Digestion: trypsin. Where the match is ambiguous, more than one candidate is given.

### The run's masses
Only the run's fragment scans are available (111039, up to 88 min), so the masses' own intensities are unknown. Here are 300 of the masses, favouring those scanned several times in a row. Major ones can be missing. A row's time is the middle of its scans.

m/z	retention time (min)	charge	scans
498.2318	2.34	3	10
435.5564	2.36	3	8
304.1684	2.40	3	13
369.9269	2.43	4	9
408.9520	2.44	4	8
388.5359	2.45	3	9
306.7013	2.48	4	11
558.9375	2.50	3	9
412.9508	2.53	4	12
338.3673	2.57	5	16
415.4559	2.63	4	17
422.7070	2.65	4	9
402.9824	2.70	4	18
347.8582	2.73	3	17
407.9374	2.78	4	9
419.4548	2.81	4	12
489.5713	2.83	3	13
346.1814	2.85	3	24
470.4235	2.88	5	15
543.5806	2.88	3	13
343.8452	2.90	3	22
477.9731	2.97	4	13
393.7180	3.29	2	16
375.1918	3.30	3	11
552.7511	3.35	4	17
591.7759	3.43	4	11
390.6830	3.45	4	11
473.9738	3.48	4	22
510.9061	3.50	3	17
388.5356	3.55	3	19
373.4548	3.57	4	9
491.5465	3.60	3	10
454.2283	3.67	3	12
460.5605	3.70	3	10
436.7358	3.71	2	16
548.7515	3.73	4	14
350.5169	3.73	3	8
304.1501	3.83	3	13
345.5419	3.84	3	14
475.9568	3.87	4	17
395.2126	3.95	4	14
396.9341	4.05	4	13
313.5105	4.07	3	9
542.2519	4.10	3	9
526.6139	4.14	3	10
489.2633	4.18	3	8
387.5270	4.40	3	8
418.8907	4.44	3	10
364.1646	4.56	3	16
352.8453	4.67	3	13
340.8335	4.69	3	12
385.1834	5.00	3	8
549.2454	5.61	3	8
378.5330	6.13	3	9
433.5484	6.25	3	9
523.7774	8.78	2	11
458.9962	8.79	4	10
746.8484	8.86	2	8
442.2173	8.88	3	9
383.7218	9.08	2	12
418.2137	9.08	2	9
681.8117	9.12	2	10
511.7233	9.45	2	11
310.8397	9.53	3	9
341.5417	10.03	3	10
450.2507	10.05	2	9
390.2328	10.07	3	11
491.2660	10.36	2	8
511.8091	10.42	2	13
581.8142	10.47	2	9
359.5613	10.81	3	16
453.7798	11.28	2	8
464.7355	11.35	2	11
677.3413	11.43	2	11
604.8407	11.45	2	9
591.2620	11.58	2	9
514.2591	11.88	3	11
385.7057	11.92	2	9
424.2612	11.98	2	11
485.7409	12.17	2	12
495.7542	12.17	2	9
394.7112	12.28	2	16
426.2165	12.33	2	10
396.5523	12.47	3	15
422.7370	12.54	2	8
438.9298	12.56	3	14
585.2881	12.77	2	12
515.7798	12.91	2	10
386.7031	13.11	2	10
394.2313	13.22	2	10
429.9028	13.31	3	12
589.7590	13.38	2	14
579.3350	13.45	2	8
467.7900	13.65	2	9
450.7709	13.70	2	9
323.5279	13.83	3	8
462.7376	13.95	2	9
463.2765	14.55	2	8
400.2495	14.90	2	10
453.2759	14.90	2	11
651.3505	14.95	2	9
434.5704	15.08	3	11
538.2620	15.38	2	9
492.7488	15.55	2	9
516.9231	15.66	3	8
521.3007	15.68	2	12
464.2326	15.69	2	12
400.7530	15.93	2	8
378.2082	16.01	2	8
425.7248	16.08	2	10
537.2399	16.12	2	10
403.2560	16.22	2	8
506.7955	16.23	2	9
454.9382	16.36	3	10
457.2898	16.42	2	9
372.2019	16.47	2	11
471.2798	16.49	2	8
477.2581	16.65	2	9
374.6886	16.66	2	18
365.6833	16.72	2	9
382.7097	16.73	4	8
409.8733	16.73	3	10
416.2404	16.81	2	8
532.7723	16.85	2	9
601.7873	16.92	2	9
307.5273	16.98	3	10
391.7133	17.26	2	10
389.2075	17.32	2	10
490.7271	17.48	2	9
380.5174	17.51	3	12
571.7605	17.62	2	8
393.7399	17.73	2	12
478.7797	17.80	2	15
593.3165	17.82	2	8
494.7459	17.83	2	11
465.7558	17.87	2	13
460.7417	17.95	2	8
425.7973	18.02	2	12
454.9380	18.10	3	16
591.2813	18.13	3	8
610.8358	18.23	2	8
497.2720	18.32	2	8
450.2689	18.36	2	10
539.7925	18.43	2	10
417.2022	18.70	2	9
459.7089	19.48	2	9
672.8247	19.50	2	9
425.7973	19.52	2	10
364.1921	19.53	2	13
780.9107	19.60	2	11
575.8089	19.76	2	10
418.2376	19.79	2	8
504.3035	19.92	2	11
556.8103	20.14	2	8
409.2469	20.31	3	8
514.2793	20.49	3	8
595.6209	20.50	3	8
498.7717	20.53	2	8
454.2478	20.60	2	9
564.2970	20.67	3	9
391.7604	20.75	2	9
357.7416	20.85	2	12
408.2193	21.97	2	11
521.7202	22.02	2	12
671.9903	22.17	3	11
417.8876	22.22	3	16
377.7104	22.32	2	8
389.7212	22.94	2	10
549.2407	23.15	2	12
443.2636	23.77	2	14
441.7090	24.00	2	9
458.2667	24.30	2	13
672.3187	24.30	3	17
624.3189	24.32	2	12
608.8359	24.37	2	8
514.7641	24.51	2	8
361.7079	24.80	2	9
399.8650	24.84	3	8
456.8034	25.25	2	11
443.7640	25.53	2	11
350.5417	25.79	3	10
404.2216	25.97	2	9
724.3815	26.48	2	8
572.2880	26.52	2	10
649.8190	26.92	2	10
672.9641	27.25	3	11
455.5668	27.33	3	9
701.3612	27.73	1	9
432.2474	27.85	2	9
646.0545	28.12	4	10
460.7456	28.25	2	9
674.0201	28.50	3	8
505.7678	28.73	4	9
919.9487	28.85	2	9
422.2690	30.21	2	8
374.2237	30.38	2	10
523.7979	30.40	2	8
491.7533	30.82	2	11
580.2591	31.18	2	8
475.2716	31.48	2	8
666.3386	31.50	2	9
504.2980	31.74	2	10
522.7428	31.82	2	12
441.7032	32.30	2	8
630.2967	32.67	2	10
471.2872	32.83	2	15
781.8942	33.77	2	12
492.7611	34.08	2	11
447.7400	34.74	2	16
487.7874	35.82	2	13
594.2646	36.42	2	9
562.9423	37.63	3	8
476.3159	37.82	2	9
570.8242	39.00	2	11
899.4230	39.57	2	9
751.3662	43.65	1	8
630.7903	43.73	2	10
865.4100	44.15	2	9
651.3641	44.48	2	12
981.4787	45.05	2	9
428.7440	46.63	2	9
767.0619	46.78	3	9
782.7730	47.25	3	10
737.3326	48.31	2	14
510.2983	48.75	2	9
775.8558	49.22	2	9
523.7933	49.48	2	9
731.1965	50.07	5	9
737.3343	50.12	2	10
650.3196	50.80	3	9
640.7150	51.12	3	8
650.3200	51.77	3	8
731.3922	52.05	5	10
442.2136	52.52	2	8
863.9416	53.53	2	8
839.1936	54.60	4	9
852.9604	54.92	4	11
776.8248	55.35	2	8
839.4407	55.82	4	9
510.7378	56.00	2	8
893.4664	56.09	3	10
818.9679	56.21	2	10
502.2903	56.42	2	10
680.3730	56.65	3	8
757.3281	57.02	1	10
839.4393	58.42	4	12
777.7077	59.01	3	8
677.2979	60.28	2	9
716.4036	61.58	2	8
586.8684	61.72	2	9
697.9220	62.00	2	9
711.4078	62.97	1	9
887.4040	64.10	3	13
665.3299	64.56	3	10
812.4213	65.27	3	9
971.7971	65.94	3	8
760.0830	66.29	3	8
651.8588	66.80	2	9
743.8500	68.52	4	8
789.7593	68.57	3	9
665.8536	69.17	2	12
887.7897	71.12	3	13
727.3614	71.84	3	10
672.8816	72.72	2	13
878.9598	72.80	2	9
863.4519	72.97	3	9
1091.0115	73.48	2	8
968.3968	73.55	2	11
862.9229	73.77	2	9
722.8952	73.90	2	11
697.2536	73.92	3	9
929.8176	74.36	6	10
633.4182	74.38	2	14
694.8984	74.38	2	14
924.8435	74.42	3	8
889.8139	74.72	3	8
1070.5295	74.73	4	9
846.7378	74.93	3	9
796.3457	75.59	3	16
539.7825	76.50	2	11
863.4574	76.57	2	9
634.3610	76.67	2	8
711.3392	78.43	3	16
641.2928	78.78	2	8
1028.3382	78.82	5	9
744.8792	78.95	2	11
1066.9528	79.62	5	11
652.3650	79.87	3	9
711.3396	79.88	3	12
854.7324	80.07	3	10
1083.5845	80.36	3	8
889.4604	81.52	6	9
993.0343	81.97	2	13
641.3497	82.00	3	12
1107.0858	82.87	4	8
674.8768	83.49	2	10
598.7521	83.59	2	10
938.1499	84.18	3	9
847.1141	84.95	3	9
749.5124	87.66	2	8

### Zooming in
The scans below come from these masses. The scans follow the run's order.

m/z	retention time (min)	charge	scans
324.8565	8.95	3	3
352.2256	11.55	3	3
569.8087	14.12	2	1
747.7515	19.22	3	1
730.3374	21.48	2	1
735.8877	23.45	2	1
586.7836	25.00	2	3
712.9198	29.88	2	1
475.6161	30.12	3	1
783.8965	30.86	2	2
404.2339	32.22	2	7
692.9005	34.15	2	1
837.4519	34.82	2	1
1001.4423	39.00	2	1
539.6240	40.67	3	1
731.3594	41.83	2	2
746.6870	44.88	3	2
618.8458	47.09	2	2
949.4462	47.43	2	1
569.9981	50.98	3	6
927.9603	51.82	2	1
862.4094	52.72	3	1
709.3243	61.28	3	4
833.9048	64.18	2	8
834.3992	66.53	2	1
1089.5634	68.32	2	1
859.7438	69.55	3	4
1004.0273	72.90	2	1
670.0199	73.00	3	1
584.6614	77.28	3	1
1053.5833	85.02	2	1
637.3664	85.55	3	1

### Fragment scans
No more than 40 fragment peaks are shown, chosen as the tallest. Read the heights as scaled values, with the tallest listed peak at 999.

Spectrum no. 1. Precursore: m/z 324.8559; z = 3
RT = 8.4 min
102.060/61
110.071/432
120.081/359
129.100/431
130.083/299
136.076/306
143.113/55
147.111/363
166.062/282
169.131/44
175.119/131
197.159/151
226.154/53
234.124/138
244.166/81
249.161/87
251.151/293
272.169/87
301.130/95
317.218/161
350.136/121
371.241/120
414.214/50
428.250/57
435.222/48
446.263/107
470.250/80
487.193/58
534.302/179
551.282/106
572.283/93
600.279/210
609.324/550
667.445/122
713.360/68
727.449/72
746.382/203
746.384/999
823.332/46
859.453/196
Plausible peptides:
1. IIHYEGLK (prob. 99%)
Matched peaks: immonium H 110.071, immonium Y 136.076, y1 147.111, int. IH 251.151, int. HY 301.130, y3 317.218, int. YEG 350.136, int. IHY 414.214, y4-H2O 428.250, y4 446.263, int. HYEG 487.193, y5 609.324, b6 713.360, y6 746.384

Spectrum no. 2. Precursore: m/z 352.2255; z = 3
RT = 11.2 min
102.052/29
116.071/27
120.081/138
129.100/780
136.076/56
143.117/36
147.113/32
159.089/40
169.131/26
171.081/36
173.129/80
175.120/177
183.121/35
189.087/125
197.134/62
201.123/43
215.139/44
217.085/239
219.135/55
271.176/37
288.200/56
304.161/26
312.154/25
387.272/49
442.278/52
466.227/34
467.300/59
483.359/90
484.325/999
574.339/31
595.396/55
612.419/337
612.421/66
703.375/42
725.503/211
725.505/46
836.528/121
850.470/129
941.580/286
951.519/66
Plausible peptides:
1. LSEIKPVIR (prob. 99%)
Matched peaks: a2 173.129, y1 175.120, b2 201.123, y2-NH3 271.176, y2 288.200, b3-H2O 312.154, y3 387.272, y4-NH3 467.300, y4 484.325, y5-NH3 595.396, y5 612.419, y6 725.503, y7-H2O 836.528, y8 941.580

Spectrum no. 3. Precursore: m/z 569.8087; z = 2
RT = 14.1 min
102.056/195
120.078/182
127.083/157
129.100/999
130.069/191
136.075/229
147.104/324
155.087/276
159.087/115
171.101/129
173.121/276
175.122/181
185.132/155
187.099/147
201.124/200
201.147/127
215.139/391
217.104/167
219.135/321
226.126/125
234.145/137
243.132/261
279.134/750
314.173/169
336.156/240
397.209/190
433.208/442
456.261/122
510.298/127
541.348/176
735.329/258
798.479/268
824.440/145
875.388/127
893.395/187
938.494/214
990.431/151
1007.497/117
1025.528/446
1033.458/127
Plausible peptides:
1. ISNNSLLYSK (prob. 99%)
Matched peaks: immonium Y 136.075, b2 201.124, y2 234.145, y3 397.209, y4 510.298, y8 938.494, y9 1025.528

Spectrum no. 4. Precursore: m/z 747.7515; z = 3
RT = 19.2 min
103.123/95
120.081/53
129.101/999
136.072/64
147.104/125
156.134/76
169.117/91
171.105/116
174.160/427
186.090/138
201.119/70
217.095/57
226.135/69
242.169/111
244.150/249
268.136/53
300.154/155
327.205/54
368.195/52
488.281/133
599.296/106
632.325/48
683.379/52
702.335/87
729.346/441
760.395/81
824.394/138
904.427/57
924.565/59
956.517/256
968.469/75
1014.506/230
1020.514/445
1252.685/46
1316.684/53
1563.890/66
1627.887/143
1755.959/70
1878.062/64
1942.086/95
Plausible peptides:
1. NAISVKPTLPAKPVGSAM[+15.9949]ISSR at M+1 (prob. 90%)
Matched peaks: b2 186.090, int. KPT 327.205, b4-H2O 368.195, y8-CH4SO 760.395, y8 824.394, b9 924.565, y10-CH4SO 956.517, y10 1020.514, y13 1316.684, y16-CH4SO 1563.890, y16 1627.887, y17 1755.959, y19 1942.086

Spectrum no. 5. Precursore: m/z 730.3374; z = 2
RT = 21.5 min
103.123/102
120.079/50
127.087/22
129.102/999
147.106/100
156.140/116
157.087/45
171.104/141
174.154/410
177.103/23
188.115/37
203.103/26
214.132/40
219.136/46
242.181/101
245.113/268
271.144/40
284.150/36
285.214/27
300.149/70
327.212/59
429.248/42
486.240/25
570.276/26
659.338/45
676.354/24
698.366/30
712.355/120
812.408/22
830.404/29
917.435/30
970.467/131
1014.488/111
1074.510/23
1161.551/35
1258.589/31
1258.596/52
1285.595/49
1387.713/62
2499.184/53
Plausible peptides:
1. NSPSDFNKPDLPE (prob. 90%)
Matched peaks: immonium F 120.079, y2 245.113, y5 570.276, y6 698.366, y7 812.408, y9 1074.510, y10 1161.551, y11 1258.596

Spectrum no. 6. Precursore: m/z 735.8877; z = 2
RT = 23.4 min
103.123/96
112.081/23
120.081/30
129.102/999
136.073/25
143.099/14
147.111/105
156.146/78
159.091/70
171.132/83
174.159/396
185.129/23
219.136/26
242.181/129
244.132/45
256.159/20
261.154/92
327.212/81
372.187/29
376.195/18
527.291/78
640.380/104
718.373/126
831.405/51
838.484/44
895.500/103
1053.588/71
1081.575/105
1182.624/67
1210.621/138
Plausible peptides:
1. RLAGELPTGWENK (prob. 99%)
Matched peaks: y1-H2O 129.102, y1 147.111, immonium W 159.091, y2-NH3 244.132, y2 261.154, y3-H2O 372.187, b5 527.291, b6 640.380, y7 831.405, b8 838.484, b9 895.500, a10 1053.588, b10 1081.575, a11 1182.624, b11 1210.621

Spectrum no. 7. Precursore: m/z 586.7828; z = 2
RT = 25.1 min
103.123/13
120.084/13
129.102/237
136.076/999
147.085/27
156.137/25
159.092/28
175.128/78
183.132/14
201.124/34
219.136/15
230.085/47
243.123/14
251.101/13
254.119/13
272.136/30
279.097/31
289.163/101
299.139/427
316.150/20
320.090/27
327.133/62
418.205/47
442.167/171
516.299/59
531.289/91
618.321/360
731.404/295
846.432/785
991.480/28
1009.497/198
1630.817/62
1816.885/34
Plausible peptides:
1. YYDLSIENR (prob. 99%)
Matched peaks: immonium Y 136.076, int. LS 201.124, int. YD-CO 251.101, y2-NH3 272.136, int. YD 279.097, y2 289.163, a2 299.139, int. DLS 316.150, b2 327.133, y3 418.205, y4 531.289, y5 618.321, y6 731.404, y7 846.432, y8-H2O 991.480, y8 1009.497

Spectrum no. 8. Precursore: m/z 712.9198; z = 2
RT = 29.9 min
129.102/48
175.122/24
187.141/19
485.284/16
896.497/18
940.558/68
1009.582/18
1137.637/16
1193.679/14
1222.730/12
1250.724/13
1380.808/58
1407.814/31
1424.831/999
Plausible peptides:
1. TLNRPSNLLQLR (prob. 90%)
Matched peaks: y1 175.122, b4 485.284, b8 896.497, y8 940.558, b9 1009.582, b10 1137.637, y10-NH3 1193.679, a11 1222.730, b11 1250.724, precursor 1424.831

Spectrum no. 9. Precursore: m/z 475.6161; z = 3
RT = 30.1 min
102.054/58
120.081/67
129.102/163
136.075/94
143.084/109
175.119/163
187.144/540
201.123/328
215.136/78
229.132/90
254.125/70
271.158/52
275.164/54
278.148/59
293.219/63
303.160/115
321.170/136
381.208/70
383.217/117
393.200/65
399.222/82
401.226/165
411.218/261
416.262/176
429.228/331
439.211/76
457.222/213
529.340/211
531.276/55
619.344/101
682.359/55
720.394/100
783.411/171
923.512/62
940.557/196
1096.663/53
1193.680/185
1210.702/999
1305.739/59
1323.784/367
Plausible peptides:
1. TLNRPSNLLQLR (prob. 99%)
Matched peaks: y1 175.119, a2 187.144, b2 215.136, y3 416.262, y4 529.340, b7 783.411, y8 940.557, y9 1096.663, y10-NH3 1193.680, y10 1210.702, y11 1323.784

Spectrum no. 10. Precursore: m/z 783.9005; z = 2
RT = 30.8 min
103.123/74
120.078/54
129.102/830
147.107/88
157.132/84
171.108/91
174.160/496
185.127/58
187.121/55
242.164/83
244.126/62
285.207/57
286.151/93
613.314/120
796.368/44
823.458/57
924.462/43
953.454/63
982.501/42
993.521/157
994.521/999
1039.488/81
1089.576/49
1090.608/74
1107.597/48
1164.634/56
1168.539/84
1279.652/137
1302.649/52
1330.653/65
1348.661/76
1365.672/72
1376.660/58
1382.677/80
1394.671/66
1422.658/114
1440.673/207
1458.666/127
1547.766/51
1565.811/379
Plausible peptides:
1. AITLEDKFENMGAK (prob. 90%)
Matched peaks: immonium F 120.078, y1-H2O 129.102, a2 157.132, b2 185.127, y7 796.368, y8 924.462, y9 1039.488, y10 1168.539, y12 1382.677

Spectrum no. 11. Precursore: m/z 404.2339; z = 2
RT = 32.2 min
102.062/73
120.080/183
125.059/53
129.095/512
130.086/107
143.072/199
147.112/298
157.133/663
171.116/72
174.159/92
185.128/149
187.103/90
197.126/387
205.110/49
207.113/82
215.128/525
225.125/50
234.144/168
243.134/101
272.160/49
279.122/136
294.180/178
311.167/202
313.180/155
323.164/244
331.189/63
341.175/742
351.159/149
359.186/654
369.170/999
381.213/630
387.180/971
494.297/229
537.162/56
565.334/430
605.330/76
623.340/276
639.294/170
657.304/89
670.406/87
Plausible peptides:
1. AIELFSK (prob. 75%)
2. EIAISFK (prob. 20%)
The fragments do not clearly separate these candidates.
Matched peaks for the leading candidate: immonium F 120.080, y1-NH3 130.086, y1 147.112, a2 157.133, b2 185.128, y2 234.144, y3 381.213, y4 494.297, y5-H2O 605.330, y5 623.340

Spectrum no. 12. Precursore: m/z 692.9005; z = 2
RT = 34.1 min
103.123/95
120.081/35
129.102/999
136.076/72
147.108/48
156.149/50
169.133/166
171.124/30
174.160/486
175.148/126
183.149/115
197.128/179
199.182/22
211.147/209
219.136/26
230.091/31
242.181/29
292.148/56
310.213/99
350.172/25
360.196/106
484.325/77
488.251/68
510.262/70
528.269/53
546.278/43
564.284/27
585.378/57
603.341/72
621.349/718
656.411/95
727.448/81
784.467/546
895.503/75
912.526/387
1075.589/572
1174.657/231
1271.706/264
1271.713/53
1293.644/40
Plausible peptides:
1. IPVYQGAATPLVR (prob. 99%)
Matched peaks: immonium Y 136.076, int. PV-CO 169.133, a2 183.149, int. PV 197.128, b2 211.147, b3 310.213, int. PVY 360.196, y4 484.325, int. PVYQ 488.251, y5 585.378, y6 656.411, y7 727.448, y8 784.467, y9-NH3 895.503, y9 912.526, y10 1075.589, y11 1174.657, y12 1271.713

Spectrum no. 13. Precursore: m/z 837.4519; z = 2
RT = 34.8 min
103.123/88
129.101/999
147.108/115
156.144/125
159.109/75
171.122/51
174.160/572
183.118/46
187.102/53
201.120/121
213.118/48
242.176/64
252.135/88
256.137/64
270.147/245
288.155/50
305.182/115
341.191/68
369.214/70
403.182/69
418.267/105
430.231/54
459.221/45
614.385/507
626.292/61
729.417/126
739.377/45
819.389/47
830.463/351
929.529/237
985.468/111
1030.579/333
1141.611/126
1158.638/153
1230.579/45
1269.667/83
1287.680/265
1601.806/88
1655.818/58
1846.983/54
Plausible peptides:
1. ISSVEQTVTDPVLSAK (prob. 99%)
Matched peaks: y1-H2O 129.101, b3-H2O 270.147, b3 288.155, y3 305.182, b4-H2O 369.214, int. SSVE 403.182, y4 418.267, int. QTVT 430.231, y6 614.385, y7 729.417, y8 830.463, y9 929.529, y10 1030.579, y11-NH3 1141.611, y11 1158.638, y12-H2O 1269.667, y12 1287.680

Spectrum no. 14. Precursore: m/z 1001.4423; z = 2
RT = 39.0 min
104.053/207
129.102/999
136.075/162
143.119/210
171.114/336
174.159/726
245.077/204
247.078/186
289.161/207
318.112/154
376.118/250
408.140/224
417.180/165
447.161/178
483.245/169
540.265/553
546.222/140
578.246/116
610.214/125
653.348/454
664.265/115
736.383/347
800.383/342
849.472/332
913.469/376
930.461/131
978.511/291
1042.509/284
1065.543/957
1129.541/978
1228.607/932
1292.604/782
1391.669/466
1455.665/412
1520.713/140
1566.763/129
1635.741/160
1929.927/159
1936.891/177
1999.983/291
Plausible peptides:
1. VAMDEYYSELM[+15.9949]LGGHNR at M+1 (prob. 99%)
Matched peaks: immonium M 104.053, immonium Y 136.075, a2 143.119, b2 171.114, int. DE 245.077, y2 289.161, int. AMD 318.112, int. MDE 376.118, int. DEY 408.140, b4 417.180, y4 483.245, y5 540.265, b5 546.222, y6 653.348, y7-CH4SO 736.383, y7 800.383, y8-CH4SO 849.472, y8 913.469, y9-CH4SO 978.511, y9 1042.509, y10-CH4SO 1065.543, y10 1129.541, y11-CH4SO 1228.607, y11 1292.604, y12-CH4SO 1391.669, y12 1455.665, y13-CH4SO 1520.713, y14-CH4SO 1635.741

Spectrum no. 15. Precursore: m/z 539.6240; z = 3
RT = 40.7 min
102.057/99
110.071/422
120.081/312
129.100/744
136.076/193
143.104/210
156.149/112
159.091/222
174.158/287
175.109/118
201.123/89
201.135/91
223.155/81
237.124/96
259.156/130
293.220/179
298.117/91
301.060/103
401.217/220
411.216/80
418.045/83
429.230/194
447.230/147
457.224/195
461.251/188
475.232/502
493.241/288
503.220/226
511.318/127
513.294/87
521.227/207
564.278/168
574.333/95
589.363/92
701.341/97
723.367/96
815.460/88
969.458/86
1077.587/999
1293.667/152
Plausible peptides:
1. [-17.0265]-QVLHILQTHYPER (prob. 99%)
Matched peaks: immonium H 110.071, immonium Y 136.076, y3 401.217, b4 461.251, y4 564.278, b5 574.333, y5 701.341, y10 1293.667

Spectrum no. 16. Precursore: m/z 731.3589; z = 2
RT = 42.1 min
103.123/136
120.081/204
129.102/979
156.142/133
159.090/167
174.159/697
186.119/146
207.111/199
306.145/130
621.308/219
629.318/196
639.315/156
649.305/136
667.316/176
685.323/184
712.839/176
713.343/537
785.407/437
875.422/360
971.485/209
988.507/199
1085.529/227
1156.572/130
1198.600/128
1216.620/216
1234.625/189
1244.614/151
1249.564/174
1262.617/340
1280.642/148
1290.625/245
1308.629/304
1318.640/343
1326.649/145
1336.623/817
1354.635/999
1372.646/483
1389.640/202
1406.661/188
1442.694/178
Plausible peptides:
1. SFAANWGVMVSHR (prob. 85%)
2. something else (prob. 15%)
Matched peaks: immonium F 120.081, immonium W 159.090, a2 207.111, b3 306.145, y5 629.318, y7 785.407, y8 971.485, y9 1085.529, y10 1156.572

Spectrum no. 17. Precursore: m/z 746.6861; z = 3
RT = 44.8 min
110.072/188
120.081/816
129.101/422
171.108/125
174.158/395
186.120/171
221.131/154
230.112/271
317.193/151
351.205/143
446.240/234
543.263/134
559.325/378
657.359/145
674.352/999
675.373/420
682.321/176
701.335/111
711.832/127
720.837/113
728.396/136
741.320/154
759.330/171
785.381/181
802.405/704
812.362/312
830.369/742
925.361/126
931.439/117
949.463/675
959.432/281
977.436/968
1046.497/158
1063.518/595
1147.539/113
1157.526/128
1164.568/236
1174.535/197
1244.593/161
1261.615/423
Plausible peptides:
1. ELYHSEAFPTNFQDLEAAR (prob. 99%)
Matched peaks: immonium H 110.072, immonium F 120.081, y3 317.193, y4 446.240, b4 543.263, y5 559.325, y6 674.352, b6-H2O 741.320, b6 759.330, y7-NH3 785.381, y7 802.405, b7-H2O 812.362, b7 830.369, y8 949.463, b8-H2O 959.432, b8 977.436, y9-NH3 1046.497, y9 1063.518, y10-NH3 1147.539, b10-H2O 1157.526, y10 1164.568, y11-NH3 1244.593, y11 1261.615

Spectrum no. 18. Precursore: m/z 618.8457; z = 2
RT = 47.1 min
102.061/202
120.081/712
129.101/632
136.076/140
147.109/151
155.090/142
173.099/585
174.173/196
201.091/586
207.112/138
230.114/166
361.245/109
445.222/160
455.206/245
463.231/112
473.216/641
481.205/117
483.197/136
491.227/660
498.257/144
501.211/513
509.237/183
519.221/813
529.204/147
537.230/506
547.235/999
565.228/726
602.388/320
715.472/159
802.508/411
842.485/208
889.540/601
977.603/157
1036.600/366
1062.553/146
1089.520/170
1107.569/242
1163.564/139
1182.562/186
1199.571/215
Plausible peptides:
1. AEFSSIIQTIK (prob. 99%)
Matched peaks: immonium F 120.081, b2 201.091, y3 361.245, y5 602.388, y6 715.472, y7 802.508, y8 889.540, y9 1036.600

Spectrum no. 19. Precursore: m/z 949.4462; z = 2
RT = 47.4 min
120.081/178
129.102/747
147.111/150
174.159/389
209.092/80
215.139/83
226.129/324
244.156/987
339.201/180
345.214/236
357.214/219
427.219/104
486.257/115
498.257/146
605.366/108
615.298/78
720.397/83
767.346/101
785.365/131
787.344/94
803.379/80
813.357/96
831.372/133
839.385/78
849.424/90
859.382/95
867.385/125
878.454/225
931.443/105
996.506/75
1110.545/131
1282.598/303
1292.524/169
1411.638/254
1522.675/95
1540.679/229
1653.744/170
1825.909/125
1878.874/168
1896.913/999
Plausible peptides:
1. DKLEEGDNFEDFLTPK at M+1 (prob. 99%)
Matched peaks: immonium F 120.081, y1-H2O 129.102, y1 147.111, b3-H2O 339.201, y3 345.214, b3 357.214, b4 486.257, y5 605.366, b5 615.298, y6 720.397, b7 787.344, y7 849.424, b15-NH3 2+ 867.385, y8 996.506, y9 1110.545, y11 1282.598, b11 1292.524, y12 1411.638, y13-H2O 1522.675, y13 1540.679, b14 1653.744

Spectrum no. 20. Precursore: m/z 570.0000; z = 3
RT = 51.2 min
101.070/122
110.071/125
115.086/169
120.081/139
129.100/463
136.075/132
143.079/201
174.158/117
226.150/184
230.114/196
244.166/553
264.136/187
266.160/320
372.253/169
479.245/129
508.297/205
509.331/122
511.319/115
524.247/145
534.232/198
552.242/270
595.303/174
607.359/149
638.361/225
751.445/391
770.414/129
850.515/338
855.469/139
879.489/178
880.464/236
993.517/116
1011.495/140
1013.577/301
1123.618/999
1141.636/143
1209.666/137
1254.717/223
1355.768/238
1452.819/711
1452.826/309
Plausible peptides:
1. RVSTPPLVRELPTSR (prob. 50%)
2. something else (prob. 50%)
Matched peaks: b2-NH3 2+ 120.081, b6 638.361, b7 751.445, b8 850.515, y13 1452.819

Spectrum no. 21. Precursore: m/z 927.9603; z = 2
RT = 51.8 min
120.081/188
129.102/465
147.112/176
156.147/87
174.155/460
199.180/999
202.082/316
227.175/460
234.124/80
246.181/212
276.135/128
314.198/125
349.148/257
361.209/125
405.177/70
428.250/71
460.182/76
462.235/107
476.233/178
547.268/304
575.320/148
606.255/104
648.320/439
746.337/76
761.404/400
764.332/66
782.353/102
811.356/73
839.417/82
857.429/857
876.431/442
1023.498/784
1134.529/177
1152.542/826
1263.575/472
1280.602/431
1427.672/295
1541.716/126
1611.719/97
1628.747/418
Plausible peptides:
1. IISNFQEFDLTADDVK (prob. 99%)
Matched peaks: immonium F 120.081, y1-H2O 129.102, y1 147.112, a2 199.180, int. SN 202.082, b2 227.175, y2 246.181, int. FQ 276.135, int. SNF 349.148, y3 361.209, int. FQE 405.177, b4 428.250, int. ISNF 462.235, y4 476.233, y5 547.268, b5 575.320, y6 648.320, y7 761.404, y8 876.431, y9 1023.498, y10-H2O 1134.529, y10 1152.542, y11-NH3 1263.575, y11 1280.602, y12 1427.672, y13 1541.716, y14-NH3 1611.719, y14 1628.747

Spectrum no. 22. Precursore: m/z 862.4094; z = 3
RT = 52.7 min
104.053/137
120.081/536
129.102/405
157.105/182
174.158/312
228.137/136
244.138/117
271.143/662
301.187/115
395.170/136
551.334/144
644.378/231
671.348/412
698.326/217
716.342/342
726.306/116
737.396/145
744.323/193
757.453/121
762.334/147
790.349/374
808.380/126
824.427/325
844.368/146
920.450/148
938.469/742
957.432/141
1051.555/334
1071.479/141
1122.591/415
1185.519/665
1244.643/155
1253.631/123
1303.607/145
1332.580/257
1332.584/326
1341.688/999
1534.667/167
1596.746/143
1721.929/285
Plausible peptides:
1. DSEFVEHLNNFMAINSADHIGPK (prob. 99%)
Matched peaks: immonium M 104.053, immonium F 120.081, y1-H2O 129.102, y3 301.187, y5 551.334, y7 737.396, y8 824.427, y9 938.469, b8 957.432, y10 1051.555, b9 1071.479, y11 1122.591, b10 1185.519, y12 1253.631, b11 1332.584, b13 1534.667

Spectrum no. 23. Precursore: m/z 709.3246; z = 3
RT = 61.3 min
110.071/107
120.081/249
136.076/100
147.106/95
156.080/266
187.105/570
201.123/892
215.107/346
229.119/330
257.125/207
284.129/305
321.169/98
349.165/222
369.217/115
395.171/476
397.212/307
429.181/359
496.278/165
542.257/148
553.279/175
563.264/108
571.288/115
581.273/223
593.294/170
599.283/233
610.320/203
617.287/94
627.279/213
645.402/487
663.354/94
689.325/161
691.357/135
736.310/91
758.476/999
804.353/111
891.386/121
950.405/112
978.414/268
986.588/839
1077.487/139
Plausible peptides:
1. DVVGYTEDAVVSSDFLGDTH (prob. 99%)
Matched peaks: immonium H 110.071, immonium F 120.081, immonium Y 136.076, a2 187.105, y2 257.125, y5 542.257, b6-H2O 617.287, y6 689.325, y7 804.353, y8 891.386, b9 950.405, y9 978.414, y10 1077.487

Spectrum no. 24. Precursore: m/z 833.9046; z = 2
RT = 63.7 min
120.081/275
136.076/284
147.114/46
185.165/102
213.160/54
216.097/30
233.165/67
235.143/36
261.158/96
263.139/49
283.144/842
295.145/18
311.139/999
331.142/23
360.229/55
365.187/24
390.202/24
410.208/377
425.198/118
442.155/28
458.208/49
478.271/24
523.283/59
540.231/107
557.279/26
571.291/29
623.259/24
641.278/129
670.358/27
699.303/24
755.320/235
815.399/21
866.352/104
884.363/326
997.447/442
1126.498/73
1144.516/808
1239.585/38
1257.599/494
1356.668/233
Plausible peptides:
1. FYVIFLENTDYDK (prob. 99%)
Matched peaks: immonium F 120.081, immonium Y 136.076, y1 147.114, int. VI-CO 185.165, int. VI 213.160, int. NT 216.097, int. IF-CO 233.165, int. YV-CO 235.143, int. IF 261.158, int. YV 263.139, a2 283.144, b2 311.139, int. VIF 360.229, int. FLE 390.202, b3 410.208, y3 425.198, y4 540.231, y5 641.278, b5 670.358, y6 755.320, y7-H2O 866.352, y7 884.363, y8 997.447, y9-H2O 1126.498, y9 1144.516, y10-H2O 1239.585, y10 1257.599, y11 1356.668

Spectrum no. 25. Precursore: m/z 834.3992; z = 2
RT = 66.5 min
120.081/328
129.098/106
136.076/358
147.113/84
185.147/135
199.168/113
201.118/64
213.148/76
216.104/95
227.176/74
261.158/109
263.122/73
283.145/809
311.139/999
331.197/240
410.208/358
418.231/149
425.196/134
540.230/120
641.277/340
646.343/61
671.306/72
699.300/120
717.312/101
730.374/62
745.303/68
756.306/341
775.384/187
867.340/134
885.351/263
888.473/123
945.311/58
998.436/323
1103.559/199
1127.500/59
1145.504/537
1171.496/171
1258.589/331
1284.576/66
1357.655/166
Relative to scan 24, the neutral mass is about 0.99 Da heavier. Shared peaks include scan 24's b2, b3, y1, y4 and y5. Moved by the same mass: that scan's y6 to 756.306, y7 to 885.351, y8 to 998.436, y9 to 1145.504, y10 to 1258.589.
Plausible peptides:
1. FYVIFLEN[+0.9840]TDYDK (prob. 99%)
Matched peaks: immonium F 120.081, immonium Y 136.076, y1 147.113, int. IF 261.158, a2 283.145, b2 311.139, b3 410.208, y4 540.230, y5 641.277, y6 756.306, y7-H2O 867.340, y7 885.351, y8 998.436, y9-H2O 1127.500, y9 1145.504, y10 1258.589, y11 1357.655

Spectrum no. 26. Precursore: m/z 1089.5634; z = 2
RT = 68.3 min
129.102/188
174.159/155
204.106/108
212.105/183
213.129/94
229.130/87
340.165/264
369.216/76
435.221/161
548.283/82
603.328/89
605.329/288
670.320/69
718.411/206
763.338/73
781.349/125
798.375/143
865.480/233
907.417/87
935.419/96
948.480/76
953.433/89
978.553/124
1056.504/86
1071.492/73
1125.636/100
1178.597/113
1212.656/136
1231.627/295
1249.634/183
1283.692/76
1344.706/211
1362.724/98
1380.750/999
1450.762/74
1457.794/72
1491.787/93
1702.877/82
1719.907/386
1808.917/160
Plausible peptides:
1. SGLSNPNQPASFLFLGLSGSGK (prob. 99%)
Matched peaks: y1-H2O 129.102, int. NP 212.105, int. PNQ 340.165, y5 435.221, y7 605.329, b7 670.320, y8 718.411, b8-NH3 781.349, b8 798.375, y9 865.480, y10 978.553, y11 1125.636, y12 1212.656, y13 1283.692, y14-H2O 1362.724, y14 1380.750, y15-NH3 1491.787, y17-NH3 1702.877, y17 1719.907

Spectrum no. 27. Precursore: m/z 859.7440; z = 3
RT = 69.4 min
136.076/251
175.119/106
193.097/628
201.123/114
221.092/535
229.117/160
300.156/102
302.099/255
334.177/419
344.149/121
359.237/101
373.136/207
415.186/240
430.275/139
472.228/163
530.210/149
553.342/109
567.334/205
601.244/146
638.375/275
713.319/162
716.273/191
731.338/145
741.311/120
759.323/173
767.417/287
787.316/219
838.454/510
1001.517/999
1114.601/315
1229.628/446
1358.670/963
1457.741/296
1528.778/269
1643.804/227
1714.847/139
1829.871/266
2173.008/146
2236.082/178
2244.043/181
Plausible peptides: unassigned

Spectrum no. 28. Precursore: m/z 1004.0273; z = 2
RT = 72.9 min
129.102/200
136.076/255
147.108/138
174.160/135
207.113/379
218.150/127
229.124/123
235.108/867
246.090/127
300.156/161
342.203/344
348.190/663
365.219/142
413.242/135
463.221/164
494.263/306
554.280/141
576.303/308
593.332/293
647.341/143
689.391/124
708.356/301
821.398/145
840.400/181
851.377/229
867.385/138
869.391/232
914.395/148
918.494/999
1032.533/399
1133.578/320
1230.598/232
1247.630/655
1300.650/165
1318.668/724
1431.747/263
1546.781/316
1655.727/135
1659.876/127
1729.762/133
Plausible peptides:
1. AYILDLANTNPLDVEFAK (prob. 99%)
Matched peaks: y1-H2O 129.102, immonium Y 136.076, a2 207.113, y2 218.150, b2 235.108, int. DLA 300.156, int. ILD 342.203, b3 348.190, y3 365.219, int. LDLA 413.242, y4 494.263, int. PLDVE 554.280, b5 576.303, y5 593.332, b6 689.391, y6 708.356, y8 918.494, y9 1032.533, y10 1133.578, y11-NH3 1230.598, y11 1247.630, y12-H2O 1300.650, y12 1318.668, y13 1431.747, y14 1546.781, y15 1659.876

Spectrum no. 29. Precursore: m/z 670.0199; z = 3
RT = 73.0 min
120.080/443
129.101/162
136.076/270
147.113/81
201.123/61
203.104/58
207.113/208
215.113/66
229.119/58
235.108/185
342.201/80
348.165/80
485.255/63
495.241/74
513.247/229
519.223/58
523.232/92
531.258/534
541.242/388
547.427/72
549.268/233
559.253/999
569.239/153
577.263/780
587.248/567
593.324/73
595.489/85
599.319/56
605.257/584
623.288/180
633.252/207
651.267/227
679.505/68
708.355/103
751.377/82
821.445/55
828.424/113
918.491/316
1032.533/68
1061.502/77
Plausible peptides:
1. AYILDLANTNPLDVEFAK at M+1 (prob. 90%)
Matched peaks: immonium F 120.080, y1-H2O 129.101, immonium Y 136.076, y1 147.113, y2-NH3 201.123, a2 207.113, b2 235.108, int. ILD 342.201, y5 593.324, y6 708.355, y7 821.445, y8 918.491, y9 1032.533

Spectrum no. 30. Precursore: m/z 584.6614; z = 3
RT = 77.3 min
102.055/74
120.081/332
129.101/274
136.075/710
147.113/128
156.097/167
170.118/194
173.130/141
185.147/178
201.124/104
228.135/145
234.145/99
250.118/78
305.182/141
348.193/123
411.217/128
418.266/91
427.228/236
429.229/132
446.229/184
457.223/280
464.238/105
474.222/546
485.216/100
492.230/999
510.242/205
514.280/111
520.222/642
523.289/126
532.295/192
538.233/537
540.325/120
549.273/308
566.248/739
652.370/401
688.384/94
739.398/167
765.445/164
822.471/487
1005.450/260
Plausible peptides:
1. LNQALINYGLSFLASK (prob. 99%)
Matched peaks: immonium F 120.081, y1-H2O 129.101, immonium Y 136.075, y1 147.113, y4-NH3 2+ 201.124, b2 228.135, y2 234.145, y3 305.182, int. LSF 348.193, y4 418.266, b4 427.228, b5-NH3 523.289, y6 652.370, y7 765.445, y8 822.471

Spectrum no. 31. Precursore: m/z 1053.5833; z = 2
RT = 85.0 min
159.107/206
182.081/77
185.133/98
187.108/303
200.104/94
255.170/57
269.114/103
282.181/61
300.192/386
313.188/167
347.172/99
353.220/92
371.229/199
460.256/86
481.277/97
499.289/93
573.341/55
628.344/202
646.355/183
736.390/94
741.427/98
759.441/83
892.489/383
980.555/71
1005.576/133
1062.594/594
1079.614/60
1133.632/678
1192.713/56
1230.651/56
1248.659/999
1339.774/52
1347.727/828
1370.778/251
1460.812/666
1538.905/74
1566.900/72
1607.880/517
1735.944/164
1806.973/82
Plausible peptides:
1. SVLAQFLVDAGIRPVSIASY (prob. 99%)
Matched peaks: y1 182.081, b2 187.108, int. AQ 200.104, y2 269.114, b3-H2O 282.181, b3 300.192, int. LAQ 313.188, int. AQF 347.172, b4-H2O 353.220, b4 371.229, int. LAQF 460.256, b5-H2O 481.277, b5 499.289, b6-H2O 628.344, b6 646.355, y7 736.390, b7-H2O 741.427, b7 759.441, y8 892.489, y9 1005.576, y10 1062.594, y11 1133.632, y12-H2O 1230.651, y12 1248.659, y13 1347.727, b13 1370.778, y14 1460.812, a15 1538.905, b15 1566.900, y15 1607.880, y16 1735.944, y17 1806.973

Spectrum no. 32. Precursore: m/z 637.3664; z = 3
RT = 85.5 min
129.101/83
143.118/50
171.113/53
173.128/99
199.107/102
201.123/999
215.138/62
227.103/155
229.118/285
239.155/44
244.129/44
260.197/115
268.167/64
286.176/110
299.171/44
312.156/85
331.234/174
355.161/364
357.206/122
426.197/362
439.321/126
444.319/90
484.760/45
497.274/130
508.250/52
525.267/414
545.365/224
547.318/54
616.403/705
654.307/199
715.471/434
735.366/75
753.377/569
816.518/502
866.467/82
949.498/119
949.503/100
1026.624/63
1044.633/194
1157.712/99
Plausible peptides:
1. DLPEQAVIDLTVATIALK (prob. 99%)
Matched peaks: y1-H2O 129.101, int. AV-CO 143.118, int. AV 171.113, int. PE-CO 199.107, a2 201.123, int. LT 215.138, int. PE 227.103, b2 229.118, y2 260.197, int. ATI-H2O 268.167, int. ATI 286.176, int. QAV 299.171, y3 331.234, int. PEQ 355.161, int. PEQA 426.197, y4 444.319, int. PEQAV 525.267, y5 545.365, y6 616.403, b6 654.307, y7 715.471, b7-H2O 735.366, b7 753.377, y8 816.518, b8 866.467, y10-H2O 1026.624, y10 1044.633, y11 1157.712

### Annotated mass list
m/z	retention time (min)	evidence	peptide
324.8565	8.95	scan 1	IIHYEGLK
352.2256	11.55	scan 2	LSEIKPVIR
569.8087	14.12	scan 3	ISNNSLLYSK
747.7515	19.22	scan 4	NAISVKPTLPAKPVGSAM[+15.9949]ISSR at M+1
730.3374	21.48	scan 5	NSPSDFNKPDLPE
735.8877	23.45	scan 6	RLAGELPTGWENK
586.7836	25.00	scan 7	YYDLSIENR
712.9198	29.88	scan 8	TLNRPSNLLQLR
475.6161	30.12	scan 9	TLNRPSNLLQLR
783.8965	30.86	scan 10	AITLEDKFENMGAK
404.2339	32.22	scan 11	AIELFSK (uncertain)
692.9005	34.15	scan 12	IPVYQGAATPLVR
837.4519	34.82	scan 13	ISSVEQTVTDPVLSAK
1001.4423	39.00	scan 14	VAMDEYYSELM[+15.9949]LGGHNR at M+1
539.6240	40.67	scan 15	[-17.0265]-QVLHILQTHYPER
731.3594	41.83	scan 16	SFAANWGVMVSHR
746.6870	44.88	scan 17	ELYHSEAFPTNFQDLEAAR
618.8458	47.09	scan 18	AEFSSIIQTIK
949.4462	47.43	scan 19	DKLEEGDNFEDFLTPK at M+1
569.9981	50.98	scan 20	RVSTPPLVRELPTSR (uncertain)
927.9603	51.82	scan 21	IISNFQEFDLTADDVK
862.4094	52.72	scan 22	DSEFVEHLNNFMAINSADHIGPK
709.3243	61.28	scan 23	DVVGYTEDAVVSSDFLGDTH
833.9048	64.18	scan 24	FYVIFLENTDYDK
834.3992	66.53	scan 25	FYVIFLEN[+0.9840]TDYDK
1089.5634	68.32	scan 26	SGLSNPNQPASFLFLGLSGSGK
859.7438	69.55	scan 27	not assigned
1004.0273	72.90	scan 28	AYILDLANTNPLDVEFAK
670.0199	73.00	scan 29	AYILDLANTNPLDVEFAK at M+1
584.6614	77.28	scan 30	LNQALINYGLSFLASK
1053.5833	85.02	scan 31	SVLAQFLVDAGIRPVSIASY
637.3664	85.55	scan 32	DLPEQAVIDLTVATIALK